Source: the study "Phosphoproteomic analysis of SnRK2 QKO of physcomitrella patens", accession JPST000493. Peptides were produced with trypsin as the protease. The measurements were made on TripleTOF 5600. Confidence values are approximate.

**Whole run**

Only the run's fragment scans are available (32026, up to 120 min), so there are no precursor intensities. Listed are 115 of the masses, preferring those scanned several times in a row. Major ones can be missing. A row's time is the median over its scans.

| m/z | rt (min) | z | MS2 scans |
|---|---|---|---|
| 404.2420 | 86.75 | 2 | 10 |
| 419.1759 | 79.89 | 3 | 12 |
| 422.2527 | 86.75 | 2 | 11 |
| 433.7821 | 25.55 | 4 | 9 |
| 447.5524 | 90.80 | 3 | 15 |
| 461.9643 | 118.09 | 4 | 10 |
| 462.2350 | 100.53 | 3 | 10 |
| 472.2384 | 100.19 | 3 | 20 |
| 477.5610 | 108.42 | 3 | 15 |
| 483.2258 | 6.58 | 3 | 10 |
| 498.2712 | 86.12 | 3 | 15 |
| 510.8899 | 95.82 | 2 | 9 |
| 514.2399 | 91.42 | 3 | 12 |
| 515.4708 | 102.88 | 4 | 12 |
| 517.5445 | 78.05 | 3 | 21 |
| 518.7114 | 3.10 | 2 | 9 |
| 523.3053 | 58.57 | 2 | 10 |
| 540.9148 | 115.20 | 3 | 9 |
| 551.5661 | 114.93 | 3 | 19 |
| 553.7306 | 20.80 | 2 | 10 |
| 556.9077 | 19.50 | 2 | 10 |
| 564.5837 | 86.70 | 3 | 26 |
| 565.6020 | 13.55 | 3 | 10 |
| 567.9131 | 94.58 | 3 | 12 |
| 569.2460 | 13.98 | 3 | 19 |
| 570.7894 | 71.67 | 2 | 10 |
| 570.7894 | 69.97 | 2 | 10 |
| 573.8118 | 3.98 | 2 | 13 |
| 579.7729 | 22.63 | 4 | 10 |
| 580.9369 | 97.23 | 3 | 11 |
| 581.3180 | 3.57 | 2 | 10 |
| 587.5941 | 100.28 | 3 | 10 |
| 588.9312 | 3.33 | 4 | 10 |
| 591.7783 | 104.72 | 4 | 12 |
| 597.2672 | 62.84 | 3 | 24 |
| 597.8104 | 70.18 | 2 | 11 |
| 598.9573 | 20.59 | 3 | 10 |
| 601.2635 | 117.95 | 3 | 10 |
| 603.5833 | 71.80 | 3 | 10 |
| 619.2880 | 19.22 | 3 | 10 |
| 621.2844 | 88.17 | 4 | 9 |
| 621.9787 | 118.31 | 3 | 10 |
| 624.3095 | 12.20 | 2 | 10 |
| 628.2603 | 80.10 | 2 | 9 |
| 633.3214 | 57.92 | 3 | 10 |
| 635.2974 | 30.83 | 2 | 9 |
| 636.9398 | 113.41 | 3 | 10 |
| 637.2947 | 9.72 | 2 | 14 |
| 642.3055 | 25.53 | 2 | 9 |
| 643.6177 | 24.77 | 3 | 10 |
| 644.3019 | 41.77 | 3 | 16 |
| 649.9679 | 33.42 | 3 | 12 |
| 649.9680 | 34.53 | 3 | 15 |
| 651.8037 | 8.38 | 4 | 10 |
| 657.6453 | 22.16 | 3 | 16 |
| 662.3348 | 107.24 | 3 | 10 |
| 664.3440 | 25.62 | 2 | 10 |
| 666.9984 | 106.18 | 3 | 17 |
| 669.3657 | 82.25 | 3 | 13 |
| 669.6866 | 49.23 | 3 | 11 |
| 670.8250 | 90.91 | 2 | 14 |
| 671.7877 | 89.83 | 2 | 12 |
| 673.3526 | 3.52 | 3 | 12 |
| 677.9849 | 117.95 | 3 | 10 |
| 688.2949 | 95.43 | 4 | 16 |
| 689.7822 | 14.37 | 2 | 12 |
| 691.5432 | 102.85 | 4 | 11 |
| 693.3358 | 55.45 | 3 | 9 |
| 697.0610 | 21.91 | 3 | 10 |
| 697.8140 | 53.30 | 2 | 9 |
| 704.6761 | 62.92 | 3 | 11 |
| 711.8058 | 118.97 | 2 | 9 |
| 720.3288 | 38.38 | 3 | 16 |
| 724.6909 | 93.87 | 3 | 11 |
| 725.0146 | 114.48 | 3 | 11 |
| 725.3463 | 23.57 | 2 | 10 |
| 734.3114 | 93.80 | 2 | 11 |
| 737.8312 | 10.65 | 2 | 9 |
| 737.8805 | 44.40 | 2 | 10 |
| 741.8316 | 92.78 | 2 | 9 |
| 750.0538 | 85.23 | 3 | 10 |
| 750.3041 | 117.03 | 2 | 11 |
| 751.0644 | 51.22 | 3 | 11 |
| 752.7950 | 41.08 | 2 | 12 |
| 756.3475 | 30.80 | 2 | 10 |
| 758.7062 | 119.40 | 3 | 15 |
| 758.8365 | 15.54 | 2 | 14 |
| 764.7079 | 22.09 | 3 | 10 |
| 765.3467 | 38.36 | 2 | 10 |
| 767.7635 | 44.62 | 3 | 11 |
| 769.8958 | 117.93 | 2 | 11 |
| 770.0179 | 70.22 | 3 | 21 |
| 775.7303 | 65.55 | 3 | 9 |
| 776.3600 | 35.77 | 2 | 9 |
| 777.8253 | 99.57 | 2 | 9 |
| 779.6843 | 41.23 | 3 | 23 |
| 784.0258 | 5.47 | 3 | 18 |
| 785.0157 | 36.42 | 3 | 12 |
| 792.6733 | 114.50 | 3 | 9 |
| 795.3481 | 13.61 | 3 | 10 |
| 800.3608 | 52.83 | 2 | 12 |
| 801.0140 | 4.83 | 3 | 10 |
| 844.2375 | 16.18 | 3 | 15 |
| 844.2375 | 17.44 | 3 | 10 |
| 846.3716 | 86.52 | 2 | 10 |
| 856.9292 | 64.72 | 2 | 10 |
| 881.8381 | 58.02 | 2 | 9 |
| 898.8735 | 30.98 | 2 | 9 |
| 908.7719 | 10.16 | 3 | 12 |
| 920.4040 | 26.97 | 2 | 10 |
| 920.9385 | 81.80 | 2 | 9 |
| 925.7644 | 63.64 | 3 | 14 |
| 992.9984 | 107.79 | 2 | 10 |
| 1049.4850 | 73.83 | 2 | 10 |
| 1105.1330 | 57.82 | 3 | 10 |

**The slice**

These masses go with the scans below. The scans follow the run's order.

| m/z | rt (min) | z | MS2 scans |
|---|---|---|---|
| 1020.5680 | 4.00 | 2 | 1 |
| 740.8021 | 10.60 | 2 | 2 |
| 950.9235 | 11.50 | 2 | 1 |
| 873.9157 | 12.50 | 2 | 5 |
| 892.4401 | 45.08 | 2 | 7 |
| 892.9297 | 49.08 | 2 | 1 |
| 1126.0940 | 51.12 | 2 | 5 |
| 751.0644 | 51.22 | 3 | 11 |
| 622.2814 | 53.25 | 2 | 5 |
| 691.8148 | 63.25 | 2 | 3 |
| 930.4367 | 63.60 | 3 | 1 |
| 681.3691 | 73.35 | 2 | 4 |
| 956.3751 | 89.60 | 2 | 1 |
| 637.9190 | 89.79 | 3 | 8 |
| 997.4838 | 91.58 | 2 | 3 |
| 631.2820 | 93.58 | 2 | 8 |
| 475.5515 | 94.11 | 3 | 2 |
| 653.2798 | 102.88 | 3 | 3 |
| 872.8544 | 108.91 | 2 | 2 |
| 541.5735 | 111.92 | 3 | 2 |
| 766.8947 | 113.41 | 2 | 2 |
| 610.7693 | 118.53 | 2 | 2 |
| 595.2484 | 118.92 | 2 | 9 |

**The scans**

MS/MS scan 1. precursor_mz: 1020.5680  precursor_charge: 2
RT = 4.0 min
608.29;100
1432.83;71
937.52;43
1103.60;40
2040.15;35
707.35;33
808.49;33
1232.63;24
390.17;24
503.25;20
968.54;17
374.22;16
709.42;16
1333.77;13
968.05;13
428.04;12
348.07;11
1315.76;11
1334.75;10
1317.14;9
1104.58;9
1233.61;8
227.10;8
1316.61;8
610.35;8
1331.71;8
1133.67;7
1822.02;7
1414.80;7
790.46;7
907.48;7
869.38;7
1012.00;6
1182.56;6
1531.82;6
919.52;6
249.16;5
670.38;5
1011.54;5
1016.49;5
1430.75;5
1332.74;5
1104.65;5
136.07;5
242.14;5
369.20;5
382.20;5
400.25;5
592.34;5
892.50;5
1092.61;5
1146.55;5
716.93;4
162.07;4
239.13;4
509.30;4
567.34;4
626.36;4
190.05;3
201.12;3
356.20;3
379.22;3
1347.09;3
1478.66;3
Interpretation: IQPAVTVVEPVTVVPEYLS (prob. 0.99)
Peaks accounted for:
608.29;100 <y5>
1432.83;71 <b14>
937.52;43 <b9>
1103.60;40 <y10>
2040.15;35 <none>
707.35;33 <y6>
808.49;33 <b8>
1232.63;24 <y11>
390.17;24 <none>
503.25;20 <int(PEYL)>
968.54;17 <none>
374.22;16 <none>
709.42;16 <b7>
1333.77;13 <b13>
968.05;13 <none>
428.04;12 <none>
348.07;11 <none>
1315.76;11 <b13-H2O>
1334.75;10 <none>
1317.14;9 <none>
1104.58;9 <none>
1233.61;8 <none>
227.10;8 <int(EP)>
1316.61;8 <none>
610.35;8 <b6>
1331.71;8 <y12>
1133.67;7 <b11>
1822.02;7 <b17>
1414.80;7 <b14-H2O>
790.46;7 <none>
907.48;7 <y8>
869.38;7 <none>
1012.00;6 <none>
1182.56;6 <none>
1531.82;6 <y14>
919.52;6 <b9-H2O>
249.16;5 <none>
670.38;5 <none>
1011.54;5 <precursor-H2O²⁺>
1016.49;5 <none>
1430.75;5 <y13>
1332.74;5 <none>
1104.65;5 <none>
136.07;5 <none>
242.14;5 <none>
369.20;5 <none>
382.20;5 <y3>
400.25;5 <none>
592.34;5 <b6-H2O>
892.50;5 <none>
1092.61;5 <none>
1146.55;5 <none>
716.93;4 <none>
162.07;4 <none>
239.13;4 <none>
509.30;4 <b5>
567.34;4 <none>
626.36;4 <none>
190.05;3 <none>
201.12;3 <y2-H2O>
356.20;3 <none>
379.22;3 <none>
1347.09;3 <none>
1478.66;3 <none>

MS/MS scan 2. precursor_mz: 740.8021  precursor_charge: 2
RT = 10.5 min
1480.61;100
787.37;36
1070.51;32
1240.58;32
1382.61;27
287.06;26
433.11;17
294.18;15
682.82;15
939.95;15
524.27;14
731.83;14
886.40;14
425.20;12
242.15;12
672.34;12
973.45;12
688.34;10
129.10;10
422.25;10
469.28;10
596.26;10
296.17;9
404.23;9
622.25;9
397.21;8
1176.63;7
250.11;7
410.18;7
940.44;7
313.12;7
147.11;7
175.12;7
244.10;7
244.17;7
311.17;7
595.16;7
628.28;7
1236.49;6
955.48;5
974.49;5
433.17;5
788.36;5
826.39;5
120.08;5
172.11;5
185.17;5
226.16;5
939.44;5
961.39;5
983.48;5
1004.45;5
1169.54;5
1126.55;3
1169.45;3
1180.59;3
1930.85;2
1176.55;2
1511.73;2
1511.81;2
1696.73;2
Interpretation: GGES[+79.9663]PSVDSYQFK (prob. 0.99)
Peaks accounted for:
1480.61;100 <precursor>
787.37;36 <y6>
1070.51;32 <y9>
1240.58;32 <none>
1382.61;27 <none>
287.06;26 <none>
433.11;17 <none>
294.18;15 <y2>
682.82;15 <none>
939.95;15 <none>
524.27;14 <none>
731.83;14 <none>
886.40;14 <none>
425.20;12 <none>
242.15;12 <none>
672.34;12 <y5>
973.45;12 <y8>
688.34;10 <none>
129.10;10 <y1-H2O>
422.25;10 <y3>
469.28;10 <none>
596.26;10 <b7-H3PO4>
296.17;9 <none>
404.23;9 <none>
622.25;9 <none>
397.21;8 <none>
1176.63;7 <none>
250.11;7 <none>
410.18;7 <b5-H3PO4>
940.44;7 <none>
313.12;7 <b4-H3PO4>
147.11;7 <y1>
175.12;7 <none>
244.10;7 <b3>
244.17;7 <none>
311.17;7 <none>
595.16;7 <b6>
628.28;7 <none>
1236.49;6 <none>
955.48;5 <none>
974.49;5 <none>
433.17;5 <none>
788.36;5 <none>
826.39;5 <none>
120.08;5 <F immonium>
172.11;5 <none>
185.17;5 <none>
226.16;5 <none>
939.44;5 <none>
961.39;5 <b10-H3PO4>
983.48;5 <none>
1004.45;5 <none>
1169.54;5 <none>
1126.55;3 <none>
1169.45;3 <b11-H2O>
1180.59;3 <none>
1930.85;2 <none>
1176.55;2 <none>
1511.73;2 <none>
1511.81;2 <none>
1696.73;2 <none>

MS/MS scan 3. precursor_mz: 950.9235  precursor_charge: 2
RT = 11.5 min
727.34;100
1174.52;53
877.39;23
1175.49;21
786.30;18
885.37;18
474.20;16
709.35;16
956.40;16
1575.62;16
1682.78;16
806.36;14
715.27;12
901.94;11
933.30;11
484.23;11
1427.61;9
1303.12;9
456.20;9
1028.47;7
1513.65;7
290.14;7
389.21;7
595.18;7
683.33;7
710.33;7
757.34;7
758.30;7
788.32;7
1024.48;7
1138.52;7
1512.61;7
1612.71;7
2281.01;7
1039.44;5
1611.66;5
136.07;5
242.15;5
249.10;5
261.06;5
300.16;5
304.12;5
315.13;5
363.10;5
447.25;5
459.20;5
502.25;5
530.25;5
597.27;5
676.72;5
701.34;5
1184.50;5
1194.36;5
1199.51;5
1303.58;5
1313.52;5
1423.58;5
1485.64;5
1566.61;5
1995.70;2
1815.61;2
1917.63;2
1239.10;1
Interpretation: M[+15.9949]TPQPGVPAEEC[+57.0215]GAAVAAE (prob. 0.90)
Peaks accounted for:
727.34;100 <b7>
1174.52;53 <y12>
877.39;23 <y9>
1175.49;21 <none>
786.30;18 <none>
885.37;18 <none>
474.20;16 <b4>
709.35;16 <b7-H2O>
956.40;16 <none>
1575.62;16 <none>
1682.78;16 <b17>
806.36;14 <none>
715.27;12 <none>
901.94;11 <none>
933.30;11 <none>
484.23;11 <none>
1427.61;9 <none>
1303.12;9 <none>
456.20;9 <b4-H2O>
1028.47;7 <none>
1513.65;7 <none>
290.14;7 <none>
389.21;7 <y4>
595.18;7 <none>
683.33;7 <none>
710.33;7 <b7-NH3>
757.34;7 <none>
758.30;7 <none>
788.32;7 <none>
1024.48;7 <b10>
1138.52;7 <none>
1512.61;7 <none>
1612.71;7 <none>
2281.01;7 <none>
1039.44;5 <none>
1611.66;5 <none>
136.07;5 <none>
242.15;5 <none>
249.10;5 <b2>
261.06;5 <none>
300.16;5 <none>
304.12;5 <none>
315.13;5 <none>
363.10;5 <none>
447.25;5 <none>
459.20;5 <none>
502.25;5 <none>
530.25;5 <none>
597.27;5 <none>
676.72;5 <none>
701.34;5 <none>
1184.50;5 <none>
1194.36;5 <none>
1199.51;5 <none>
1303.58;5 <none>
1313.52;5 <b12>
1423.58;5 <b14-H2O>
1485.64;5 <none>
1566.61;5 <none>
1995.70;2 <none>
1815.61;2 <none>
1917.63;2 <none>
1239.10;1 <none>

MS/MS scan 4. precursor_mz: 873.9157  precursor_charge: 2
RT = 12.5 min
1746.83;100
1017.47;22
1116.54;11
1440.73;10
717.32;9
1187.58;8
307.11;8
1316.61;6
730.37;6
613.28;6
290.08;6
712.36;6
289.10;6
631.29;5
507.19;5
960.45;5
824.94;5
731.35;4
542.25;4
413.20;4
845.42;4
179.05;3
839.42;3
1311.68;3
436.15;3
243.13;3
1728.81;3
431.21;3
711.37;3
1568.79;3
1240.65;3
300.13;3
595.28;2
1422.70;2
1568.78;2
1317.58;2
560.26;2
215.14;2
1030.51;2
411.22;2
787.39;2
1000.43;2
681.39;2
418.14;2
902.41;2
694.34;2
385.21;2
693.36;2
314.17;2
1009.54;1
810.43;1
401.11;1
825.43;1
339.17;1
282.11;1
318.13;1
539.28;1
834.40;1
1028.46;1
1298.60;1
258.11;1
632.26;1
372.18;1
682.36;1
Interpretation: ESTLEAVGDKPLAEQC[+57.0215] (prob. 0.99)
Peaks accounted for:
1746.83;100 <precursor>
1017.47;22 <y9>
1116.54;11 <y10>
1440.73;10 <b14>
717.32;9 <y6>
1187.58;8 <y11>
307.11;8 <y2>
1316.61;6 <y12>
730.37;6 <b7>
613.28;6 <b6-H2O>
290.08;6 <y2-NH3>
712.36;6 <b7-H2O>
289.10;6 <none>
631.29;5 <b6>
507.19;5 <y4>
960.45;5 <y8>
824.94;5 <none>
731.35;4 <none>
542.25;4 <b5-H2O>
413.20;4 <b4-H2O>
845.42;4 <y7>
179.05;3 <y1>
839.42;3 <none>
1311.68;3 <b13>
436.15;3 <y3>
243.13;3 <none>
1728.81;3 <none>
431.21;3 <b4>
711.37;3 <none>
1568.79;3 <none>
1240.65;3 <b12>
300.13;3 <none>
595.28;2 <none>
1422.70;2 <b14-H2O>
1568.78;2 <b15>
1317.58;2 <none>
560.26;2 <b5>
215.14;2 <int(TL)>
1030.51;2 <b10>
411.22;2 <none>
787.39;2 <b8>
1000.43;2 <y9-NH3>
681.39;2 <none>
418.14;2 <y3-H2O>
902.41;2 <b9>
694.34;2 <none>
385.21;2 <none>
693.36;2 <none>
314.17;2 <int(LEA)>
1009.54;1 <none>
810.43;1 <none>
401.11;1 <none>
825.43;1 <none>
339.17;1 <none>
282.11;1 <none>
318.13;1 <b3>
539.28;1 <none>
834.40;1 <none>
1028.46;1 <none>
1298.60;1 <y12-H2O>
258.11;1 <int(EQ)>
632.26;1 <none>
372.18;1 <none>
682.36;1 <none>

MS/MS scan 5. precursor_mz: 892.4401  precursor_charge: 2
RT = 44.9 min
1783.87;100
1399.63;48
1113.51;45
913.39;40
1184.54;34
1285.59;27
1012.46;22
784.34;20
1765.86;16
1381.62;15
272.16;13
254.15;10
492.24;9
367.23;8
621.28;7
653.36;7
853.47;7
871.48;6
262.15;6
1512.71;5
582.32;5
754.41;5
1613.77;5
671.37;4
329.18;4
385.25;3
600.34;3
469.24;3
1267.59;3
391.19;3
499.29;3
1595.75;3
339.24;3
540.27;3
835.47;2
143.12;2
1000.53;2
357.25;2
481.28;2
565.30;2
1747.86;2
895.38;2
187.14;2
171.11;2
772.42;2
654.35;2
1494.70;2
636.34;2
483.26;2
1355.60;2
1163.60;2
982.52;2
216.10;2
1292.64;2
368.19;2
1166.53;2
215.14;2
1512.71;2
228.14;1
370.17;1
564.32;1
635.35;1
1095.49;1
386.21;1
Interpretation: GITINTATVEYETESR (prob. 0.99)
Peaks accounted for:
1783.87;100 <precursor>
1399.63;48 <y12>
1113.51;45 <y9>
913.39;40 <y7>
1184.54;34 <y10>
1285.59;27 <y11>
1012.46;22 <y8>
784.34;20 <y6>
1765.86;16 <none>
1381.62;15 <y12-H2O>
272.16;13 <b3>
254.15;10 <b3-H2O>
492.24;9 <y4>
367.23;8 <b4-H2O>
621.28;7 <y5>
653.36;7 <b7-H2O>
853.47;7 <b9-H2O>
871.48;6 <b9>
262.15;6 <y2>
1512.71;5 <none>
582.32;5 <b6-H2O>
754.41;5 <b8-H2O>
1613.77;5 <y14>
671.37;4 <b7>
329.18;4 <int(TIN)>
385.25;3 <b4>
600.34;3 <b6>
469.24;3 <none>
1267.59;3 <y11-H2O>
391.19;3 <y3>
499.29;3 <b5>
1595.75;3 <y14-H2O>
339.24;3 <none>
540.27;3 <none>
835.47;2 <none>
143.12;2 <a2>
1000.53;2 <b10>
357.25;2 <a4>
481.28;2 <b5-H2O>
565.30;2 <none>
1747.86;2 <none>
895.38;2 <y7-H2O>
187.14;2 <none>
171.11;2 <b2>
772.42;2 <b8>
654.35;2 <b7-NH3>
1494.70;2 <y13-H2O>
636.34;2 <none>
483.26;2 <none>
1355.60;2 <none>
1163.60;2 <b11>
982.52;2 <b10-H2O>
216.10;2 <int(NT)>
1292.64;2 <b12>
368.19;2 <none>
1166.53;2 <y10-H2O>
215.14;2 <none>
1512.71;2 <y13>
228.14;1 <int(IN)>
370.17;1 <none>
564.32;1 <none>
635.35;1 <none>
1095.49;1 <y9-H2O>
386.21;1 <none>

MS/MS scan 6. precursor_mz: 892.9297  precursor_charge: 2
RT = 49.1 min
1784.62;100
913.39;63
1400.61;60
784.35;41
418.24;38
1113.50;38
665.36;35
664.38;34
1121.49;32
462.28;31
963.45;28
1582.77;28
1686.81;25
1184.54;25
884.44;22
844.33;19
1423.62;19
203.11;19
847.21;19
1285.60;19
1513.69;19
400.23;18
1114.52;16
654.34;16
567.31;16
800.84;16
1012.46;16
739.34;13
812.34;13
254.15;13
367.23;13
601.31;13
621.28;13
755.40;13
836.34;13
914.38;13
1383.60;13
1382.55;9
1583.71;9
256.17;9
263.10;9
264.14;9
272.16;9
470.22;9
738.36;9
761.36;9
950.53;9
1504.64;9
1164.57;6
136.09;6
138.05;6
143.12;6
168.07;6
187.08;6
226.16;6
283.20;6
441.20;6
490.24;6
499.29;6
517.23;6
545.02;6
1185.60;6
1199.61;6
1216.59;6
Relative to scan 5, the neutral mass is about 0.98 Da heavier. Recurring here: scan 5's b3, y5, y6, y7, y8, y9, y10 and y11. Moved by the same mass: scan 5's b6 to 601.31, b11 to 1164.57, y12 to 1400.61, y13 to 1513.69.
Interpretation: GITIN[+0.9840]TATVEYETESR (prob. 0.98)
Peaks accounted for:
1784.62;100 <none>
913.39;63 <y7>
1400.61;60 <y12>
784.35;41 <y6>
418.24;38 <none>
1113.50;38 <y9>
665.36;35 <none>
664.38;34 <none>
1121.49;32 <none>
462.28;31 <none>
963.45;28 <none>
1582.77;28 <none>
1686.81;25 <none>
1184.54;25 <y10>
884.44;22 <none>
844.33;19 <none>
1423.62;19 <none>
203.11;19 <none>
847.21;19 <none>
1285.60;19 <y11>
1513.69;19 <y13>
400.23;18 <none>
1114.52;16 <none>
654.34;16 <b7-H2O>
567.31;16 <none>
800.84;16 <none>
1012.46;16 <y8>
739.34;13 <none>
812.34;13 <none>
254.15;13 <b3-H2O>
367.23;13 <b4-H2O>
601.31;13 <b6>
621.28;13 <y5>
755.40;13 <b8-H2O>
836.34;13 <none>
914.38;13 <none>
1383.60;13 <y12-NH3>
1382.55;9 <none>
1583.71;9 <none>
256.17;9 <none>
263.10;9 <none>
264.14;9 <none>
272.16;9 <b3>
470.22;9 <none>
738.36;9 <none>
761.36;9 <none>
950.53;9 <none>
1504.64;9 <none>
1164.57;6 <b11>
136.09;6 <none>
138.05;6 <none>
143.12;6 <none>
168.07;6 <none>
187.08;6 <none>
226.16;6 <none>
283.20;6 <none>
441.20;6 <none>
490.24;6 <none>
499.29;6 <none>
517.23;6 <none>
545.02;6 <none>
1185.60;6 <none>
1199.61;6 <none>
1216.59;6 <none>

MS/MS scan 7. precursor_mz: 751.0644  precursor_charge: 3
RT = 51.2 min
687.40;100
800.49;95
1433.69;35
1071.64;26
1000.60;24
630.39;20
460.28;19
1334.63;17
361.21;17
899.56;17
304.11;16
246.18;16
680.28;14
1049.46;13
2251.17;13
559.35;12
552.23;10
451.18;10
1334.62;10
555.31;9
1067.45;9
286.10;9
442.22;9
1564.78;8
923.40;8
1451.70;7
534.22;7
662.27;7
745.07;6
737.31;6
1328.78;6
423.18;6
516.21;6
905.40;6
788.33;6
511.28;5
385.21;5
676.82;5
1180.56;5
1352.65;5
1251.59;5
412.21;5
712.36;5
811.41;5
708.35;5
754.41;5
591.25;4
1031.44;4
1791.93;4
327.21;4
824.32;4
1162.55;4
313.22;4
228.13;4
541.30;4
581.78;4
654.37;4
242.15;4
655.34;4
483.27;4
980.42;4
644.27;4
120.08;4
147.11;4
Interpretation: STDFTGAGSVGSIATVIGAVVDVK (prob. 0.99)
Peaks accounted for:
687.40;100 <y7>
800.49;95 <y8>
1433.69;35 <b16-H2O>
1071.64;26 <y11>
1000.60;24 <y10>
630.39;20 <y6>
460.28;19 <y4>
1334.63;17 <none>
361.21;17 <y3>
899.56;17 <y9>
304.11;16 <b3>
246.18;16 <y2>
680.28;14 <b7>
1049.46;13 <b12-H2O>
2251.17;13 <precursor>
559.35;12 <y5>
552.23;10 <b5>
451.18;10 <b4>
1334.62;10 <b15-H2O>
555.31;9 <none>
1067.45;9 <b12>
286.10;9 <b3-H2O>
442.22;9 <none>
1564.78;8 <b17>
923.40;8 <b10>
1451.70;7 <b16>
534.22;7 <b5-H2O>
662.27;7 <b7-H2O>
745.07;6 <precursor-H2O³⁺>
737.31;6 <b8>
1328.78;6 <y14>
423.18;6 <none>
516.21;6 <none>
905.40;6 <b10-H2O>
788.33;6 <none>
511.28;5 <none>
385.21;5 <none>
676.82;5 <none>
1180.56;5 <b13>
1352.65;5 <b15>
1251.59;5 <b14>
412.21;5 <none>
712.36;5 <none>
811.41;5 <none>
708.35;5 <none>
754.41;5 <none>
591.25;4 <b6-H2O>
1031.44;4 <none>
1791.93;4 <b20>
327.21;4 <none>
824.32;4 <none>
1162.55;4 <b13-H2O>
313.22;4 <none>
228.13;4 <int(GAV)>
541.30;4 <none>
581.78;4 <none>
654.37;4 <none>
242.15;4 <int(IGA)>
655.34;4 <none>
483.27;4 <none>
980.42;4 <b11>
644.27;4 <none>
120.08;4 <F immonium>
147.11;4 <y1>

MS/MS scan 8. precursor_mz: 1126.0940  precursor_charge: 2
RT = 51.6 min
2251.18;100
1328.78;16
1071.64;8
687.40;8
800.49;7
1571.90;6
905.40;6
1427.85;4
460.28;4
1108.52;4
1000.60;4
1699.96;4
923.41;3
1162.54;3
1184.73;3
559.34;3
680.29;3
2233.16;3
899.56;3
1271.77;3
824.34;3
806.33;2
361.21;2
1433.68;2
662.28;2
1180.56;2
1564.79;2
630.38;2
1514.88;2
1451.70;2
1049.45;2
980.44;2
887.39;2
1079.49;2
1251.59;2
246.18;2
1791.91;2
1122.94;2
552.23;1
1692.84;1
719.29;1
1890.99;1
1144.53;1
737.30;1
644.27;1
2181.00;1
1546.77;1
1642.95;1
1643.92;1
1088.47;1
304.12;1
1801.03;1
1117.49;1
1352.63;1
The same neutral mass as scan 7, in a different charge state and at about the same time. Recurring here: scan 7's y5, y6, y7, y8, y9, y10, y11 and y14.
Interpretation: STDFTGAGSVGSIATVIGAVVDVK (prob. 0.99)
Peaks accounted for:
2251.18;100 <precursor>
1328.78;16 <y14>
1071.64;8 <y11>
687.40;8 <y7>
800.49;7 <y8>
1571.90;6 <y17>
905.40;6 <b10-H2O>
1427.85;4 <y15>
460.28;4 <y4>
1108.52;4 <none>
1000.60;4 <y10>
1699.96;4 <y19>
923.41;3 <b10>
1162.54;3 <b13-H2O>
1184.73;3 <y12>
559.34;3 <y5>
680.29;3 <b7>
2233.16;3 <none>
899.56;3 <y9>
1271.77;3 <y13>
824.34;3 <b9>
806.33;2 <b9-H2O>
361.21;2 <y3>
1433.68;2 <b16-H2O>
662.28;2 <b7-H2O>
1180.56;2 <b13>
1564.79;2 <b17>
630.38;2 <y6>
1514.88;2 <y16>
1451.70;2 <b16>
1049.45;2 <b12-H2O>
980.44;2 <b11>
887.39;2 <none>
1079.49;2 <none>
1251.59;2 <b14>
246.18;2 <y2>
1791.91;2 <b20>
1122.94;2 <none>
552.23;1 <b5>
1692.84;1 <b19>
719.29;1 <b8-H2O>
1890.99;1 <b21>
1144.53;1 <none>
737.30;1 <b8>
644.27;1 <none>
2181.00;1 <none>
1546.77;1 <b17-H2O>
1642.95;1 <y18>
1643.92;1 <none>
1088.47;1 <none>
304.12;1 <b3>
1801.03;1 <y20>
1117.49;1 <none>
1352.63;1 <b15>

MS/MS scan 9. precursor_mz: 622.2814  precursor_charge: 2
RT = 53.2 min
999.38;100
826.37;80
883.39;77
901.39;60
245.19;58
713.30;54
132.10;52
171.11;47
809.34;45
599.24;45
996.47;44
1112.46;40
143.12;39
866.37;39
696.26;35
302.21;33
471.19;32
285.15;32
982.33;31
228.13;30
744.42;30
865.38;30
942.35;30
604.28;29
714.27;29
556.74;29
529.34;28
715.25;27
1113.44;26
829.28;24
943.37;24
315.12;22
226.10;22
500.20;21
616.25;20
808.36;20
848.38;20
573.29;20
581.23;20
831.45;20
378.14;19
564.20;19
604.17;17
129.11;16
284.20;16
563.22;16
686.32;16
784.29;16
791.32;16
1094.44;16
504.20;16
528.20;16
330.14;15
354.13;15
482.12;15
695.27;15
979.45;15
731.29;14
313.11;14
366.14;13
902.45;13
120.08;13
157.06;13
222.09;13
Interpretation: GTS[+79.9663]SSSQNIGLL (prob. 0.35); alternatively GTSS[+79.9663]SSQNIGLL (prob. 0.30); alternatively GT[+79.9663]SSSSQNIGLL (prob. 0.15); alternatively GTSSS[+79.9663]SQNIGLL (prob. 0.10)
Too few site-determining ions to place the modification firmly.
Peaks accounted for, assuming the first:
999.38;100 <b10>
826.37;80 <none>
883.39;77 <none>
901.39;60 <b10-H3PO4>
245.19;58 <y2>
713.30;54 <none>
132.10;52 <y1>
171.11;47 <none>
809.34;45 <none>
599.24;45 <none>
996.47;44 <none>
1112.46;40 <b11>
143.12;39 <none>
866.37;39 <none>
696.26;35 <none>
302.21;33 <y3>
471.19;32 <none>
285.15;32 <none>
982.33;31 <none>
228.13;30 <none>
744.42;30 <y7>
865.38;30 <none>
942.35;30 <b9>
604.28;29 <none>
714.27;29 <none>
556.74;29 <none>
529.34;28 <y5>
715.25;27 <none>
1113.44;26 <none>
829.28;24 <b8>
943.37;24 <none>
315.12;22 <b4-H3PO4>
226.10;22 <none>
500.20;21 <none>
616.25;20 <none>
808.36;20 <none>
848.38;20 <none>
573.29;20 <precursor-H3PO4²⁺>
581.23;20 <none>
831.45;20 <y8>
378.14;19 <none>
564.20;19 <none>
604.17;17 <none>
129.11;16 <none>
284.20;16 <y3-H2O>
563.22;16 <none>
686.32;16 <none>
784.29;16 <none>
791.32;16 <none>
1094.44;16 <b11-H2O>
504.20;16 <none>
528.20;16 <none>
330.14;15 <int(SQN)>
354.13;15 <none>
482.12;15 <b5-H2O>
695.27;15 <none>
979.45;15 <none>
731.29;14 <b8-H3PO4>
313.11;14 <none>
366.14;13 <none>
902.45;13 <none>
120.08;13 <none>
157.06;13 <none>
222.09;13 <none>

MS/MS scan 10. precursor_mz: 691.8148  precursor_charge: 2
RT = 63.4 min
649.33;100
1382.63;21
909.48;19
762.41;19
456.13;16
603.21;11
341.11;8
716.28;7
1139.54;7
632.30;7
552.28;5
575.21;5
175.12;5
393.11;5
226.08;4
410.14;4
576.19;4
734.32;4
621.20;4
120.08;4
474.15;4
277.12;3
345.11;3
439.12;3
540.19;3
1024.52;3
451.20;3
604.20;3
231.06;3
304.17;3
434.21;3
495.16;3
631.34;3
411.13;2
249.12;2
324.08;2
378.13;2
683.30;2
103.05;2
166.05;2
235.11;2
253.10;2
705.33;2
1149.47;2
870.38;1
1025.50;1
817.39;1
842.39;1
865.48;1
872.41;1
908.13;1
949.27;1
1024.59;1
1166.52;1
Interpretation: ENDDFLPTFER (prob. 0.99)
Peaks accounted for:
649.33;100 <y5>
1382.63;21 <precursor>
909.48;19 <y7>
762.41;19 <y6>
456.13;16 <b4-H2O>
603.21;11 <b5-H2O>
341.11;8 <b3-H2O>
716.28;7 <b6-H2O>
1139.54;7 <y9>
632.30;7 <y5-NH3>
552.28;5 <y4>
575.21;5 <none>
175.12;5 <y1>
393.11;5 <none>
226.08;4 <b2-H2O>
410.14;4 <none>
576.19;4 <none>
734.32;4 <none>
621.20;4 <b5>
120.08;4 <F immonium>
474.15;4 <b4>
277.12;3 <none>
345.11;3 <int(NDD)>
439.12;3 <none>
540.19;3 <none>
1024.52;3 <y8>
451.20;3 <none>
604.20;3 <none>
231.06;3 <int(DD)>
304.17;3 <none>
434.21;3 <none>
495.16;3 <none>
631.34;3 <none>
411.13;2 <none>
249.12;2 <none>
324.08;2 <none>
378.13;2 <int(DDF)>
683.30;2 <precursor-NH3²⁺>
103.05;2 <none>
166.05;2 <none>
235.11;2 <none>
253.10;2 <none>
705.33;2 <none>
1149.47;2 <none>
870.38;1 <none>
1025.50;1 <none>
817.39;1 <none>
842.39;1 <none>
865.48;1 <none>
872.41;1 <none>
908.13;1 <none>
949.27;1 <none>
1024.59;1 <none>
1166.52;1 <none>

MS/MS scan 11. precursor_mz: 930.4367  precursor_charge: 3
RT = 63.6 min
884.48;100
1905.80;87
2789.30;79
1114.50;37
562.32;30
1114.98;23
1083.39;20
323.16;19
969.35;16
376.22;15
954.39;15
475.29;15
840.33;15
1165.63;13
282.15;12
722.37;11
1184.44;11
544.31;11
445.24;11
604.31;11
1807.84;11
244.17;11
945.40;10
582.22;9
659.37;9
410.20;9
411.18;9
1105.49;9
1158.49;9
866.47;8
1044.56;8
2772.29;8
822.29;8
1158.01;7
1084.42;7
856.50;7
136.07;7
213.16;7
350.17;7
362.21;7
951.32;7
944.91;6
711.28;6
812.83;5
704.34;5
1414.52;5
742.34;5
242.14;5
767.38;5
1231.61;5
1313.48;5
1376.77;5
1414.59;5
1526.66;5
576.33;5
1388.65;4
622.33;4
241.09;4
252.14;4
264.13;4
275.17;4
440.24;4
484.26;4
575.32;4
Interpretation: VLYVSPPQPPSPITETNEEEGNS[+79.9663]PK (prob. 0.99)
Peaks accounted for:
884.48;100 <b8>
1905.80;87 <y17>
2789.30;79 <none>
1114.50;37 <y20²⁺>
562.32;30 <b5>
1114.98;23 <none>
1083.39;20 <y9>
323.16;19 <none>
969.35;16 <y8>
376.22;15 <b3>
954.39;15 <none>
475.29;15 <b4>
840.33;15 <none>
1165.63;13 <b11>
282.15;12 <none>
722.37;11 <none>
1184.44;11 <y10>
544.31;11 <b5-H2O>
445.24;11 <none>
604.31;11 <int(PPQPPS)>
1807.84;11 <y17-H3PO4>
244.17;11 <y2>
945.40;10 <none>
582.22;9 <y5>
659.37;9 <b6>
410.20;9 <int(SPPQ)>
411.18;9 <none>
1105.49;9 <y20-H2O²⁺>
1158.49;9 <none>
866.47;8 <b8-H2O>
1044.56;8 <none>
2772.29;8 <none>
822.29;8 <y7-H2O>
1158.01;7 <y21²⁺>
1084.42;7 <none>
856.50;7 <none>
136.07;7 <Y immonium>
213.16;7 <b2>
350.17;7 <none>
362.21;7 <none>
951.32;7 <none>
944.91;6 <y17-NH3²⁺>
711.28;6 <y6>
812.83;5 <y14²⁺>
704.34;5 <none>
1414.52;5 <y12>
742.34;5 <y7-H3PO4>
242.14;5 <none>
767.38;5 <none>
1231.61;5 <none>
1313.48;5 <y11>
1376.77;5 <none>
1414.59;5 <none>
1526.66;5 <y14-H3PO4>
576.33;5 <none>
1388.65;4 <none>
622.33;4 <none>
241.09;4 <none>
252.14;4 <none>
264.13;4 <none>
275.17;4 <none>
440.24;4 <none>
484.26;4 <none>
575.32;4 <none>

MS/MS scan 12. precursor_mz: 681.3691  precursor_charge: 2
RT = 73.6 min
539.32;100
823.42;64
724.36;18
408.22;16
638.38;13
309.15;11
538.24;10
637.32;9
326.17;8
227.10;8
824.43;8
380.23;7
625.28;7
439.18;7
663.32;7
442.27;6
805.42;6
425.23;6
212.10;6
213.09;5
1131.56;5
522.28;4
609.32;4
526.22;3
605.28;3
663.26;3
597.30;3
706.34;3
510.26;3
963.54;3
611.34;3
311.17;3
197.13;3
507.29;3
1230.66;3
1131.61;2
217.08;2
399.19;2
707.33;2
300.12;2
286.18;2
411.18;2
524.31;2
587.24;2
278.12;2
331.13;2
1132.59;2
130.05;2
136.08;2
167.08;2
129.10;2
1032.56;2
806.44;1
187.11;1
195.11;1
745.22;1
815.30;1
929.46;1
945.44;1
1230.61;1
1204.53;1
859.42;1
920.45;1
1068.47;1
Interpretation: VSPDPEVVPPNVL (prob. 0.99)
Peaks accounted for:
539.32;100 <y5>
823.42;64 <b8>
724.36;18 <b7>
408.22;16 <int(VPPN)>
638.38;13 <y6>
309.15;11 <int(PPN)>
538.24;10 <none>
637.32;9 <int(PDPEVV)>
326.17;8 <none>
227.10;8 <int(PE)>
824.43;8 <none>
380.23;7 <none>
625.28;7 <b6>
439.18;7 <int(PDPE)>
663.32;7 <none>
442.27;6 <y4>
805.42;6 <b8-H2O>
425.23;6 <y4-NH3>
212.10;6 <int(PN)>
213.09;5 <none>
1131.56;5 <b11>
522.28;4 <y5-NH3>
609.32;4 <none>
526.22;3 <none>
605.28;3 <none>
663.26;3 <none>
597.30;3 <none>
706.34;3 <b7-H2O>
510.26;3 <none>
963.54;3 <y9>
611.34;3 <none>
311.17;3 <none>
197.13;3 <int(VP)>
507.29;3 <none>
1230.66;3 <none>
1131.61;2 <none>
217.08;2 <none>
399.19;2 <b4>
707.33;2 <none>
300.12;2 <none>
286.18;2 <none>
411.18;2 <none>
524.31;2 <none>
587.24;2 <none>
278.12;2 <none>
331.13;2 <none>
1132.59;2 <none>
130.05;2 <none>
136.08;2 <none>
167.08;2 <none>
129.10;2 <none>
1032.56;2 <none>
806.44;1 <none>
187.11;1 <b2>
195.11;1 <int(PP)>
745.22;1 <none>
815.30;1 <none>
929.46;1 <none>
945.44;1 <none>
1230.61;1 <b12>
1204.53;1 <none>
859.42;1 <none>
920.45;1 <none>
1068.47;1 <none>

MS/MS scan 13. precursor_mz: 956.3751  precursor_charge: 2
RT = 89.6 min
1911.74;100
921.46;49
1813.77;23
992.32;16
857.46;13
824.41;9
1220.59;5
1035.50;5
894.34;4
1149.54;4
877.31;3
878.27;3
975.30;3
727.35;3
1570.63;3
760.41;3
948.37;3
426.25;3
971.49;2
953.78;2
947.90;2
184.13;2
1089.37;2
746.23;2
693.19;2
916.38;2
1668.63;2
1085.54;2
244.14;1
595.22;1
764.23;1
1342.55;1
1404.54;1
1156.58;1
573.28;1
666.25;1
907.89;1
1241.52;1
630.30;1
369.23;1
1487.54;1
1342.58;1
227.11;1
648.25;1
Interpretation: SRPS[+79.9663]YGEEESEEGGYR (prob. 0.85); alternatively SRPSYGEEES[+79.9663]EEGGYR (prob. 0.05)
Too few site-determining ions to place the modification firmly.
Peaks accounted for, assuming the first:
1911.74;100 <precursor>
921.46;49 <none>
1813.77;23 <none>
992.32;16 <none>
857.46;13 <none>
824.41;9 <none>
1220.59;5 <none>
1035.50;5 <none>
894.34;4 <none>
1149.54;4 <none>
877.31;3 <none>
878.27;3 <none>
975.30;3 <none>
727.35;3 <none>
1570.63;3 <y14-H3PO4>
760.41;3 <none>
948.37;3 <none>
426.25;3 <none>
971.49;2 <none>
953.78;2 <none>
947.90;2 <none>
184.13;2 <none>
1089.37;2 <none>
746.23;2 <none>
693.19;2 <none>
916.38;2 <none>
1668.63;2 <y14>
1085.54;2 <none>
244.14;1 <b2>
595.22;1 <none>
764.23;1 <none>
1342.55;1 <none>
1404.54;1 <y12>
1156.58;1 <none>
573.28;1 <b5-H3PO4>
666.25;1 <b11²⁺>
907.89;1 <none>
1241.52;1 <none>
630.30;1 <b6-H3PO4>
369.23;1 <none>
1487.54;1 <none>
1342.58;1 <none>
227.11;1 <b2-NH3>
648.25;1 <none>

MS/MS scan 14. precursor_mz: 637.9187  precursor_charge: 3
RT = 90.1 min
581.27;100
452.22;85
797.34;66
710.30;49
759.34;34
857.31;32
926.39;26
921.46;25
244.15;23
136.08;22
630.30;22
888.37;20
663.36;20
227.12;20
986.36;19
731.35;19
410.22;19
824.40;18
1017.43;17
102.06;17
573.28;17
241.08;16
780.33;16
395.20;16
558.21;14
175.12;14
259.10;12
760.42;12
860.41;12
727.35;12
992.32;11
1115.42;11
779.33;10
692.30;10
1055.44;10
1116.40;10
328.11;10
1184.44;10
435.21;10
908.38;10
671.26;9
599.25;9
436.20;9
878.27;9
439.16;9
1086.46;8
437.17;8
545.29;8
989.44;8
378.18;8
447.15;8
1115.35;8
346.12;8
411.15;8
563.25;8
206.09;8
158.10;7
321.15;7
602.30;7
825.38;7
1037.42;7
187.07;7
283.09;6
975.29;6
Interpretation: SRPS[+79.9663]YGEEESEEGGYR (prob. 0.95); alternatively S[+79.9663]RPSYGEEESEEGGYR (prob. 0.05)
Too few site-determining ions to place the modification firmly.
Peaks accounted for, assuming the first:
581.27;100 <y5>
452.22;85 <y4>
797.34;66 <y7>
710.30;49 <y6>
759.34;34 <b7-H3PO4>
857.31;32 <b7>
926.39;26 <y8>
921.46;25 <none>
244.15;23 <none>
136.08;22 <Y immonium>
630.30;22 <b6-H3PO4>
888.37;20 <b8-H3PO4>
663.36;20 <none>
227.12;20 <b2-NH3>
986.36;19 <b8>
731.35;19 <none>
410.22;19 <b4-H3PO4>
824.40;18 <none>
1017.43;17 <b9-H3PO4>
102.06;17 <E immonium>
573.28;17 <b5-H3PO4>
241.08;16 <none>
780.33;16 <y7-NH3>
395.20;16 <y3>
558.21;14 <b9²⁺>
175.12;14 <y1>
259.10;12 <none>
760.42;12 <none>
860.41;12 <none>
727.35;12 <none>
992.32;11 <none>
1115.42;11 <b9>
779.33;10 <y7-H2O>
692.30;10 <y6-H2O>
1055.44;10 <y9>
1116.40;10 <none>
328.11;10 <none>
1184.44;10 <b10-H2O>
435.21;10 <none>
908.38;10 <y8-H2O>
671.26;9 <b5>
599.25;9 <none>
436.20;9 <none>
878.27;9 <none>
439.16;9 <none>
1086.46;8 <none>
437.17;8 <none>
545.29;8 <none>
989.44;8 <none>
378.18;8 <y3-NH3>
447.15;8 <none>
1115.35;8 <none>
346.12;8 <none>
411.15;8 <none>
563.25;8 <y5-H2O>
206.09;8 <none>
158.10;7 <none>
321.15;7 <y2-NH3>
602.30;7 <none>
825.38;7 <none>
1037.42;7 <y9-H2O>
187.07;7 <none>
283.09;6 <none>
975.29;6 <none>

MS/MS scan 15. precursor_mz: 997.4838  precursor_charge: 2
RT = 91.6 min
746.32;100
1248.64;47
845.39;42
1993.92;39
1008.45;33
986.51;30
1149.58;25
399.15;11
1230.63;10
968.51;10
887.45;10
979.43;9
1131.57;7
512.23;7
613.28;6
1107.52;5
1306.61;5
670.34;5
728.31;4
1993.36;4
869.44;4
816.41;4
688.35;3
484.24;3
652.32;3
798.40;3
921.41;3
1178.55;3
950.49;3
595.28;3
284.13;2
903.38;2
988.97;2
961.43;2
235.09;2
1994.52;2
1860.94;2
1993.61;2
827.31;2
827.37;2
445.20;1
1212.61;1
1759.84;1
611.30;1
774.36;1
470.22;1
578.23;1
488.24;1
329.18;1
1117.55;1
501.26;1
Interpretation: EGSITSIQAVYVPADDLTD (prob. 0.99)
Peaks accounted for:
746.32;100 <y7>
1248.64;47 <b12>
845.39;42 <y8>
1993.92;39 <none>
1008.45;33 <y9>
986.51;30 <b10>
1149.58;25 <b11>
399.15;11 <int(PADD)>
1230.63;10 <b12-H2O>
968.51;10 <b10-H2O>
887.45;10 <b9>
979.43;9 <none>
1131.57;7 <b11-H2O>
512.23;7 <int(PADDL)>
613.28;6 <int(PADDLT)>
1107.52;5 <y10>
1306.61;5 <y12>
670.34;5 <b7-H2O>
728.31;4 <y7-H2O>
1993.36;4 <none>
869.44;4 <b9-H2O>
816.41;4 <b8>
688.35;3 <b7>
484.24;3 <none>
652.32;3 <none>
798.40;3 <b8-H2O>
921.41;3 <none>
1178.55;3 <y11>
950.49;3 <none>
595.28;3 <none>
284.13;2 <int(PAD)>
903.38;2 <none>
988.97;2 <precursor-NH3²⁺>
961.43;2 <none>
235.09;2 <y2>
1994.52;2 <none>
1860.94;2 <none>
1993.61;2 <none>
827.31;2 <none>
827.37;2 <y8-H2O>
445.20;1 <none>
1212.61;1 <none>
1759.84;1 <none>
611.30;1 <none>
774.36;1 <none>
470.22;1 <b5-H2O>
578.23;1 <y5>
488.24;1 <b5>
329.18;1 <none>
1117.55;1 <none>
501.26;1 <none>

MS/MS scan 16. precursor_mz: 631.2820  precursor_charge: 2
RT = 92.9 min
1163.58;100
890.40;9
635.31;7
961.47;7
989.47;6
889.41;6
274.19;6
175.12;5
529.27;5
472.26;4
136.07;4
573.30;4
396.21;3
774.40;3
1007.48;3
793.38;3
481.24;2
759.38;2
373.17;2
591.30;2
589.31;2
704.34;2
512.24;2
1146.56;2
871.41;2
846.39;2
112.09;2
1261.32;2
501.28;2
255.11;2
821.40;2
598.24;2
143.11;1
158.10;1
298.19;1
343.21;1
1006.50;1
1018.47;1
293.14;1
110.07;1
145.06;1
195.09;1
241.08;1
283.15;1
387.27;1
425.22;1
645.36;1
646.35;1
Interpretation: SGLDRYES[+79.9663]VR (prob. 0.99)
Peaks accounted for:
1163.58;100 <none>
890.40;9 <b8-H3PO4>
635.31;7 <y5-H3PO4>
961.47;7 <none>
989.47;6 <b9-H3PO4>
889.41;6 <y6>
274.19;6 <y2>
175.12;5 <y1>
529.27;5 <b5>
472.26;4 <y4-H3PO4>
136.07;4 <Y immonium>
573.30;4 <none>
396.21;3 <y6-H3PO4²⁺>
774.40;3 <none>
1007.48;3 <none>
793.38;3 <none>
481.24;2 <none>
759.38;2 <none>
373.17;2 <b4>
591.30;2 <none>
589.31;2 <none>
704.34;2 <none>
512.24;2 <none>
1146.56;2 <none>
871.41;2 <none>
846.39;2 <none>
112.09;2 <R-NH3 immonium>
1261.32;2 <none>
501.28;2 <a5>
255.11;2 <none>
821.40;2 <none>
598.24;2 <none>
143.11;1 <none>
158.10;1 <y1-NH3>
298.19;1 <none>
343.21;1 <y3-H3PO4>
1006.50;1 <none>
1018.47;1 <none>
293.14;1 <none>
110.07;1 <none>
145.06;1 <b2>
195.09;1 <none>
241.08;1 <none>
283.15;1 <none>
387.27;1 <none>
425.22;1 <none>
645.36;1 <none>
646.35;1 <none>

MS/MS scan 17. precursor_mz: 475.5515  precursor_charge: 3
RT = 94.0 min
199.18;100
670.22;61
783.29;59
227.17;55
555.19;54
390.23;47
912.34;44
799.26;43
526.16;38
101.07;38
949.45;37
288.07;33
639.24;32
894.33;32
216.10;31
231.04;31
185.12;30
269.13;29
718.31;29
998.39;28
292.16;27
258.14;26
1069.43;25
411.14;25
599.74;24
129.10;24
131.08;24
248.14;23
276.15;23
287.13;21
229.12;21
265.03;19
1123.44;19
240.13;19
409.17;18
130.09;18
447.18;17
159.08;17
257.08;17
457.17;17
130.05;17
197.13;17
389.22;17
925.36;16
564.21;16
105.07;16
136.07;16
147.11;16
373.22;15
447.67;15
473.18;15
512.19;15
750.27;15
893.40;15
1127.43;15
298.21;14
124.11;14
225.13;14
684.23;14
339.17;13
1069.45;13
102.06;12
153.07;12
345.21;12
Interpretation: IIASQLDC[+305.0682]EK (prob. 0.90)
Peaks accounted for:
199.18;100 <a2>
670.22;61 <none>
783.29;59 <none>
227.17;55 <b2>
555.19;54 <none>
390.23;47 <none>
912.34;44 <y5>
799.26;43 <y4>
526.16;38 <none>
101.07;38 <none>
949.45;37 <none>
288.07;33 <none>
639.24;32 <none>
894.33;32 <y5-H2O>
216.10;31 <none>
231.04;31 <none>
185.12;30 <none>
269.13;29 <int(ASQ-H2O)>
718.31;29 <none>
998.39;28 <none>
292.16;27 <none>
258.14;26 <y2-H2O>
1069.43;25 <none>
411.14;25 <none>
599.74;24 <y8²⁺>
129.10;24 <none>
131.08;24 <none>
248.14;23 <none>
276.15;23 <y2>
287.13;21 <int(ASQ)>
229.12;21 <none>
265.03;19 <none>
1123.44;19 <none>
240.13;19 <none>
409.17;18 <none>
130.09;18 <y1-NH3>
447.18;17 <none>
159.08;17 <none>
257.08;17 <none>
457.17;17 <none>
130.05;17 <none>
197.13;17 <none>
389.22;17 <none>
925.36;16 <none>
564.21;16 <none>
105.07;16 <none>
136.07;16 <none>
147.11;16 <y1>
373.22;15 <none>
447.67;15 <y5-H2O²⁺>
473.18;15 <none>
512.19;15 <y6-NH3²⁺>
750.27;15 <none>
893.40;15 <none>
1127.43;15 <y7>
298.21;14 <b3>
124.11;14 <none>
225.13;14 <none>
684.23;14 <y3>
339.17;13 <none>
1069.45;13 <none>
102.06;12 <none>
153.07;12 <none>
345.21;12 <none>

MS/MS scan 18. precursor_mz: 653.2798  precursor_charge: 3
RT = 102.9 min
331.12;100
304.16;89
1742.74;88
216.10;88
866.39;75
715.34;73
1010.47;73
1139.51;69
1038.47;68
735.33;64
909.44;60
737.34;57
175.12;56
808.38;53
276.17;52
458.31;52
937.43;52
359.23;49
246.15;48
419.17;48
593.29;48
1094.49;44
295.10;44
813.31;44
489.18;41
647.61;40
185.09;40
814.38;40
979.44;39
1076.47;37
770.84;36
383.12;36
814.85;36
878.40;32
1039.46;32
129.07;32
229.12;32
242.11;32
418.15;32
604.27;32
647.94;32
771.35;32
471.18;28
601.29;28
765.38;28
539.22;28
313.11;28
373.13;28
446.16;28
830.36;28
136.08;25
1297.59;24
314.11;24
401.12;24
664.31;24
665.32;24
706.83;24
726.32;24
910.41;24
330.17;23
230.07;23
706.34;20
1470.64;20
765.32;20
Interpretation: TNDSAGDGTTTAC[+305.0682]VLAR (prob. 0.90)
Peaks accounted for:
331.12;100 <b3>
304.16;89 <none>
1742.74;88 <y15>
216.10;88 <b2>
866.39;75 <y5>
715.34;73 <none>
1010.47;73 <none>
1139.51;69 <y8>
1038.47;68 <y7>
735.33;64 <y12²⁺>
909.44;60 <none>
737.34;57 <none>
175.12;56 <y1>
808.38;53 <none>
276.17;52 <none>
458.31;52 <y4>
937.43;52 <y6>
359.23;49 <none>
246.15;48 <y2>
419.17;48 <none>
593.29;48 <none>
1094.49;44 <none>
295.10;44 <none>
813.31;44 <none>
489.18;41 <none>
647.61;40 <precursor-NH3³⁺>
185.09;40 <none>
814.38;40 <none>
979.44;39 <none>
1076.47;37 <none>
770.84;36 <y13²⁺>
383.12;36 <none>
814.85;36 <none>
878.40;32 <none>
1039.46;32 <none>
129.07;32 <none>
229.12;32 <none>
242.11;32 <none>
418.15;32 <b4>
604.27;32 <none>
647.94;32 <none>
771.35;32 <none>
471.18;28 <b5-H2O>
601.29;28 <none>
765.38;28 <none>
539.22;28 <none>
313.11;28 <b3-H2O>
373.13;28 <none>
446.16;28 <none>
830.36;28 <none>
136.08;25 <none>
1297.59;24 <y10>
314.11;24 <none>
401.12;24 <b4-NH3>
664.31;24 <none>
665.32;24 <none>
706.83;24 <none>
726.32;24 <y12-H2O²⁺>
910.41;24 <none>
330.17;23 <none>
230.07;23 <none>
706.34;20 <none>
1470.64;20 <none>
765.32;20 <none>

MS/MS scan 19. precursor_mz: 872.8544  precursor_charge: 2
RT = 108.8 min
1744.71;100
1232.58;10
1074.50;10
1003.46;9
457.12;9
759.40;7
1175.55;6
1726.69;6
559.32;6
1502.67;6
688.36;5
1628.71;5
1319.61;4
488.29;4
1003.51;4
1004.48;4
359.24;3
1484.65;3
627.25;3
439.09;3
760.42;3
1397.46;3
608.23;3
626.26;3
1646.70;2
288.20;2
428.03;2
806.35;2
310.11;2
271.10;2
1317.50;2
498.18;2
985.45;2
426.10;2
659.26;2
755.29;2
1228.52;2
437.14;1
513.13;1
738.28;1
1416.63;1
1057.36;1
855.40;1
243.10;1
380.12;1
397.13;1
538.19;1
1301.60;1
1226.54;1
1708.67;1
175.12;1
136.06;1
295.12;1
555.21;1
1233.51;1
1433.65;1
Interpretation: GSS[+79.9663]NSGTAEDAEAEAIR (prob. 0.70); alternatively GS[+79.9663]SNSGTAEDAEAEAIR (prob. 0.30)
Too few site-determining ions to place the modification firmly.
Peaks accounted for, assuming the first:
1744.71;100 <precursor>
1232.58;10 <y12>
1074.50;10 <y10>
1003.46;9 <y9>
457.12;9 <none>
759.40;7 <y7>
1175.55;6 <y11>
1726.69;6 <none>
559.32;6 <y5>
1502.67;6 <y15-H3PO4>
688.36;5 <y6>
1628.71;5 <none>
1319.61;4 <y13>
488.29;4 <y4>
1003.51;4 <none>
1004.48;4 <none>
359.24;3 <y3>
1484.65;3 <none>
627.25;3 <none>
439.09;3 <none>
760.42;3 <none>
1397.46;3 <none>
608.23;3 <none>
626.26;3 <none>
1646.70;2 <none>
288.20;2 <y2>
428.03;2 <none>
806.35;2 <none>
310.11;2 <none>
271.10;2 <none>
1317.50;2 <none>
498.18;2 <none>
985.45;2 <y9-H2O>
426.10;2 <b4>
659.26;2 <none>
755.29;2 <none>
1228.52;2 <none>
437.14;1 <none>
513.13;1 <b5>
738.28;1 <none>
1416.63;1 <y14-NH3>
1057.36;1 <b11>
855.40;1 <none>
243.10;1 <none>
380.12;1 <none>
397.13;1 <none>
538.19;1 <none>
1301.60;1 <y13-H2O>
1226.54;1 <none>
1708.67;1 <none>
175.12;1 <y1>
136.06;1 <none>
295.12;1 <none>
555.21;1 <none>
1233.51;1 <none>
1433.65;1 <y14>

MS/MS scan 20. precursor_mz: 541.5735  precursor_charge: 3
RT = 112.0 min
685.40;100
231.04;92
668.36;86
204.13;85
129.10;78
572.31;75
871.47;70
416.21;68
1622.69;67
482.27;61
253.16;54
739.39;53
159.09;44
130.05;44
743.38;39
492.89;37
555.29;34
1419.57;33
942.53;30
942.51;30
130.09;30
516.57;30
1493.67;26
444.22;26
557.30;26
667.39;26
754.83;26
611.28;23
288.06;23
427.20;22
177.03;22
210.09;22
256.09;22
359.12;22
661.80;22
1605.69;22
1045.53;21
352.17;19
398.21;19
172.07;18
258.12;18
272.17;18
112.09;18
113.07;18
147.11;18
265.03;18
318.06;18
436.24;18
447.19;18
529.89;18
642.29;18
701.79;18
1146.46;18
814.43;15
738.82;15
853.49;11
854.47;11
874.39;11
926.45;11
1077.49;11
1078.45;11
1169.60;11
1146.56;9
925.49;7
Interpretation: NGTC[+305.0682]AWLRPDGK (prob. 0.85)
Peaks accounted for:
685.40;100 <y6>
231.04;92 <none>
668.36;86 <none>
204.13;85 <y2>
129.10;78 <y1-H2O>
572.31;75 <y5>
871.47;70 <y7>
416.21;68 <y4>
1622.69;67 <precursor>
482.27;61 <int(LRPD)>
253.16;54 <none>
739.39;53 <none>
159.09;44 <W immonium>
130.05;44 <none>
743.38;39 <none>
492.89;37 <none>
555.29;34 <y5-NH3>
1419.57;33 <b10>
942.53;30 <none>
942.51;30 <y8>
130.09;30 <y1-NH3>
516.57;30 <none>
1493.67;26 <none>
444.22;26 <none>
557.30;26 <none>
667.39;26 <y6-H2O>
754.83;26 <y11²⁺>
611.28;23 <none>
288.06;23 <none>
427.20;22 <none>
177.03;22 <none>
210.09;22 <none>
256.09;22 <b3-NH3>
359.12;22 <none>
661.80;22 <none>
1605.69;22 <none>
1045.53;21 <none>
352.17;19 <none>
398.21;19 <y4-H2O>
172.07;18 <b2>
258.12;18 <none>
272.17;18 <none>
112.09;18 <R-NH3 immonium>
113.07;18 <none>
147.11;18 <y1>
265.03;18 <none>
318.06;18 <none>
436.24;18 <y7²⁺>
447.19;18 <none>
529.89;18 <none>
642.29;18 <none>
701.79;18 <b10-NH3²⁺>
1146.46;18 <none>
814.43;15 <none>
738.82;15 <b11²⁺>
853.49;11 <none>
854.47;11 <y7-NH3>
874.39;11 <none>
926.45;11 <none>
1077.49;11 <none>
1078.45;11 <none>
1169.60;11 <none>
1146.56;9 <none>
925.49;7 <y8-NH3>

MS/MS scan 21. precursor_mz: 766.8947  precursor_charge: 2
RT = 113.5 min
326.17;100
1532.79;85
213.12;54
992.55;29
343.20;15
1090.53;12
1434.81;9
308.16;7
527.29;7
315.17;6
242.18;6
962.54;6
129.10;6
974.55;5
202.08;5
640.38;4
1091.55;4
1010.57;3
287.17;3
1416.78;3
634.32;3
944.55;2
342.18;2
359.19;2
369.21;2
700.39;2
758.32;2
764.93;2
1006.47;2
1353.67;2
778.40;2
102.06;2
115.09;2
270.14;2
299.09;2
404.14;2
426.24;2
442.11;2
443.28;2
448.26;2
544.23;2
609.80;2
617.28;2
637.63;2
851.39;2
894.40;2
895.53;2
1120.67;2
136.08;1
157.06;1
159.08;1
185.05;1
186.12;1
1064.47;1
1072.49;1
Interpretation: SNLKPVSS[+79.9663]LPAPSR (prob. 0.55); alternatively SNLKPVS[+79.9663]SLPAPSR (prob. 0.35)
Too few site-determining ions to place the modification firmly.
Peaks accounted for, assuming the first:
326.17;100 <none>
1532.79;85 <precursor>
213.12;54 <none>
992.55;29 <y10-H3PO4>
343.20;15 <none>
1090.53;12 <y10>
1434.81;9 <none>
308.16;7 <none>
527.29;7 <y5>
315.17;6 <b3>
242.18;6 <none>
962.54;6 <none>
129.10;6 <none>
974.55;5 <none>
202.08;5 <b2>
640.38;4 <y6>
1091.55;4 <none>
1010.57;3 <none>
287.17;3 <a3>
1416.78;3 <none>
634.32;3 <none>
944.55;2 <none>
342.18;2 <y3-NH3>
359.19;2 <none>
369.21;2 <none>
700.39;2 <none>
758.32;2 <none>
764.93;2 <none>
1006.47;2 <none>
1353.67;2 <none>
778.40;2 <none>
102.06;2 <none>
115.09;2 <none>
270.14;2 <none>
299.09;2 <none>
404.14;2 <none>
426.24;2 <b4-NH3>
442.11;2 <none>
443.28;2 <none>
448.26;2 <none>
544.23;2 <none>
609.80;2 <y11²⁺>
617.28;2 <none>
637.63;2 <none>
851.39;2 <none>
894.40;2 <y8>
895.53;2 <none>
1120.67;2 <none>
136.08;1 <none>
157.06;1 <none>
159.08;1 <none>
185.05;1 <none>
186.12;1 <none>
1064.47;1 <none>
1072.49;1 <none>

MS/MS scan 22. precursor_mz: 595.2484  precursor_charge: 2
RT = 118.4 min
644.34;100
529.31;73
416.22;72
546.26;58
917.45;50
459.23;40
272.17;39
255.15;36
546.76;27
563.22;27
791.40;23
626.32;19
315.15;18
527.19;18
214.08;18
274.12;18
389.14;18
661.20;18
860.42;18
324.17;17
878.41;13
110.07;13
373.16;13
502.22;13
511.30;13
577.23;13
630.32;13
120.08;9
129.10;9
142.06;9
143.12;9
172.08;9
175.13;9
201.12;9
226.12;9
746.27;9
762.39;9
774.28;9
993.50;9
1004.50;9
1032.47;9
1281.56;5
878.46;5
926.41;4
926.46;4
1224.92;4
Interpretation: SSGS[+79.9663]FDLGSPR (prob. 0.98)
Peaks accounted for:
644.34;100 <y6>
529.31;73 <y5>
416.22;72 <y4>
546.26;58 <precursor-H3PO4²⁺>
917.45;50 <y9-H3PO4>
459.23;40 <y9-H3PO4²⁺>
272.17;39 <y2>
255.15;36 <y2-NH3>
546.76;27 <none>
563.22;27 <b6-H3PO4>
791.40;23 <y7>
626.32;19 <y6-H2O>
315.15;18 <none>
527.19;18 <none>
214.08;18 <b3-H2O>
274.12;18 <none>
389.14;18 <none>
661.20;18 <b6>
860.42;18 <y8-H3PO4>
324.17;17 <none>
878.41;13 <none>
110.07;13 <none>
373.16;13 <none>
502.22;13 <none>
511.30;13 <y5-H2O>
577.23;13 <none>
630.32;13 <none>
120.08;9 <none>
129.10;9 <none>
142.06;9 <none>
143.12;9 <none>
172.08;9 <none>
175.13;9 <none>
201.12;9 <none>
226.12;9 <none>
746.27;9 <none>
762.39;9 <none>
774.28;9 <b7>
993.50;9 <none>
1004.50;9 <none>
1032.47;9 <none>
1281.56;5 <none>
878.46;5 <none>
926.41;4 <none>
926.46;4 <none>
1224.92;4 <none>

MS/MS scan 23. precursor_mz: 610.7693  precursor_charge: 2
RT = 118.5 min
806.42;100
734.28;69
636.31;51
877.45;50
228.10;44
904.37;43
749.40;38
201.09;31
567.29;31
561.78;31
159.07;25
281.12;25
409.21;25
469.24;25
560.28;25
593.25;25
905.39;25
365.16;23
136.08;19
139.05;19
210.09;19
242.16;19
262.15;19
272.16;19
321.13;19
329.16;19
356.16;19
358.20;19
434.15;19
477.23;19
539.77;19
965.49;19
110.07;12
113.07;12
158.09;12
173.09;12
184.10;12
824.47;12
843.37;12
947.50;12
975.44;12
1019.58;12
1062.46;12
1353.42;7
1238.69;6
Interpretation: GTSAGLS[+79.9663]ASFSR (prob. 0.80); alternatively GTSAGLSAS[+79.9663]FSR (prob. 0.15)
Too few site-determining ions to place the modification firmly.
Peaks accounted for, assuming the first:
806.42;100 <y8-H3PO4>
734.28;69 <y6>
636.31;51 <y6-H3PO4>
877.45;50 <y9-H3PO4>
228.10;44 <b3-H2O>
904.37;43 <none>
749.40;38 <y7-H3PO4>
201.09;31 <none>
567.29;31 <y5>
561.78;31 <precursor-H3PO4²⁺>
159.07;25 <b2>
281.12;25 <none>
409.21;25 <y3>
469.24;25 <b6-H2O>
560.28;25 <none>
593.25;25 <none>
905.39;25 <none>
365.16;23 <none>
136.08;19 <none>
139.05;19 <none>
210.09;19 <none>
242.16;19 <none>
262.15;19 <y2>
272.16;19 <none>
321.13;19 <none>
329.16;19 <none>
356.16;19 <b5-H2O>
358.20;19 <none>
434.15;19 <none>
477.23;19 <none>
539.77;19 <none>
965.49;19 <none>
110.07;12 <none>
113.07;12 <none>
158.09;12 <none>
173.09;12 <none>
184.10;12 <none>
824.47;12 <none>
843.37;12 <none>
947.50;12 <none>
975.44;12 <y9>
1019.58;12 <none>
1062.46;12 <y10>
1353.42;7 <none>
1238.69;6 <none>

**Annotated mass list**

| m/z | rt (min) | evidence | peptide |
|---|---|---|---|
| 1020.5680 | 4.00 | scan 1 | IQPAVTVVEPVTVVPEYLS |
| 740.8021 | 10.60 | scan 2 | GGES[+79.9663]PSVDSYQFK |
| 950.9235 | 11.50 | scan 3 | M[+15.9949]TPQPGVPAEEC[+57.0215]GAAVAAE |
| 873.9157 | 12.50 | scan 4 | ESTLEAVGDKPLAEQC[+57.0215] |
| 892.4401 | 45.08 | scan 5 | GITINTATVEYETESR |
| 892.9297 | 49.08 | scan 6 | GITIN[+0.9840]TATVEYETESR |
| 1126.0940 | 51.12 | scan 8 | STDFTGAGSVGSIATVIGAVVDVK |
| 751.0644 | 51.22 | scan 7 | STDFTGAGSVGSIATVIGAVVDVK |
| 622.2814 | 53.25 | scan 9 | GTS[+79.9663]SSSQNIGLL (site uncertain) |
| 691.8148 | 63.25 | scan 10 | ENDDFLPTFER |
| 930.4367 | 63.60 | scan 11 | VLYVSPPQPPSPITETNEEEGNS[+79.9663]PK |
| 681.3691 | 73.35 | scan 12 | VSPDPEVVPPNVL |
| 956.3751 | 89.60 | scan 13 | SRPS[+79.9663]YGEEESEEGGYR (site uncertain) |
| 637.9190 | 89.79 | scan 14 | SRPS[+79.9663]YGEEESEEGGYR (site uncertain) |
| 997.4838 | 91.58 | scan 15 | EGSITSIQAVYVPADDLTD |
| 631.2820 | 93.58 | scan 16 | SGLDRYES[+79.9663]VR |
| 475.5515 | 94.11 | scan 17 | IIASQLDC[+305.0682]EK |
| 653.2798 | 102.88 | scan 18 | TNDSAGDGTTTAC[+305.0682]VLAR |
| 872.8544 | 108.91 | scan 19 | GSS[+79.9663]NSGTAEDAEAEAIR (site uncertain) |
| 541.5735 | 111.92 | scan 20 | NGTC[+305.0682]AWLRPDGK |
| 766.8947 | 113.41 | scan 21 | SNLKPVSS[+79.9663]LPAPSR (site uncertain) |
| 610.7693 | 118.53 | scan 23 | GTSAGLS[+79.9663]ASFSR (site uncertain) |
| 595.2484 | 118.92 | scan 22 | SSGS[+79.9663]FDLGSPR |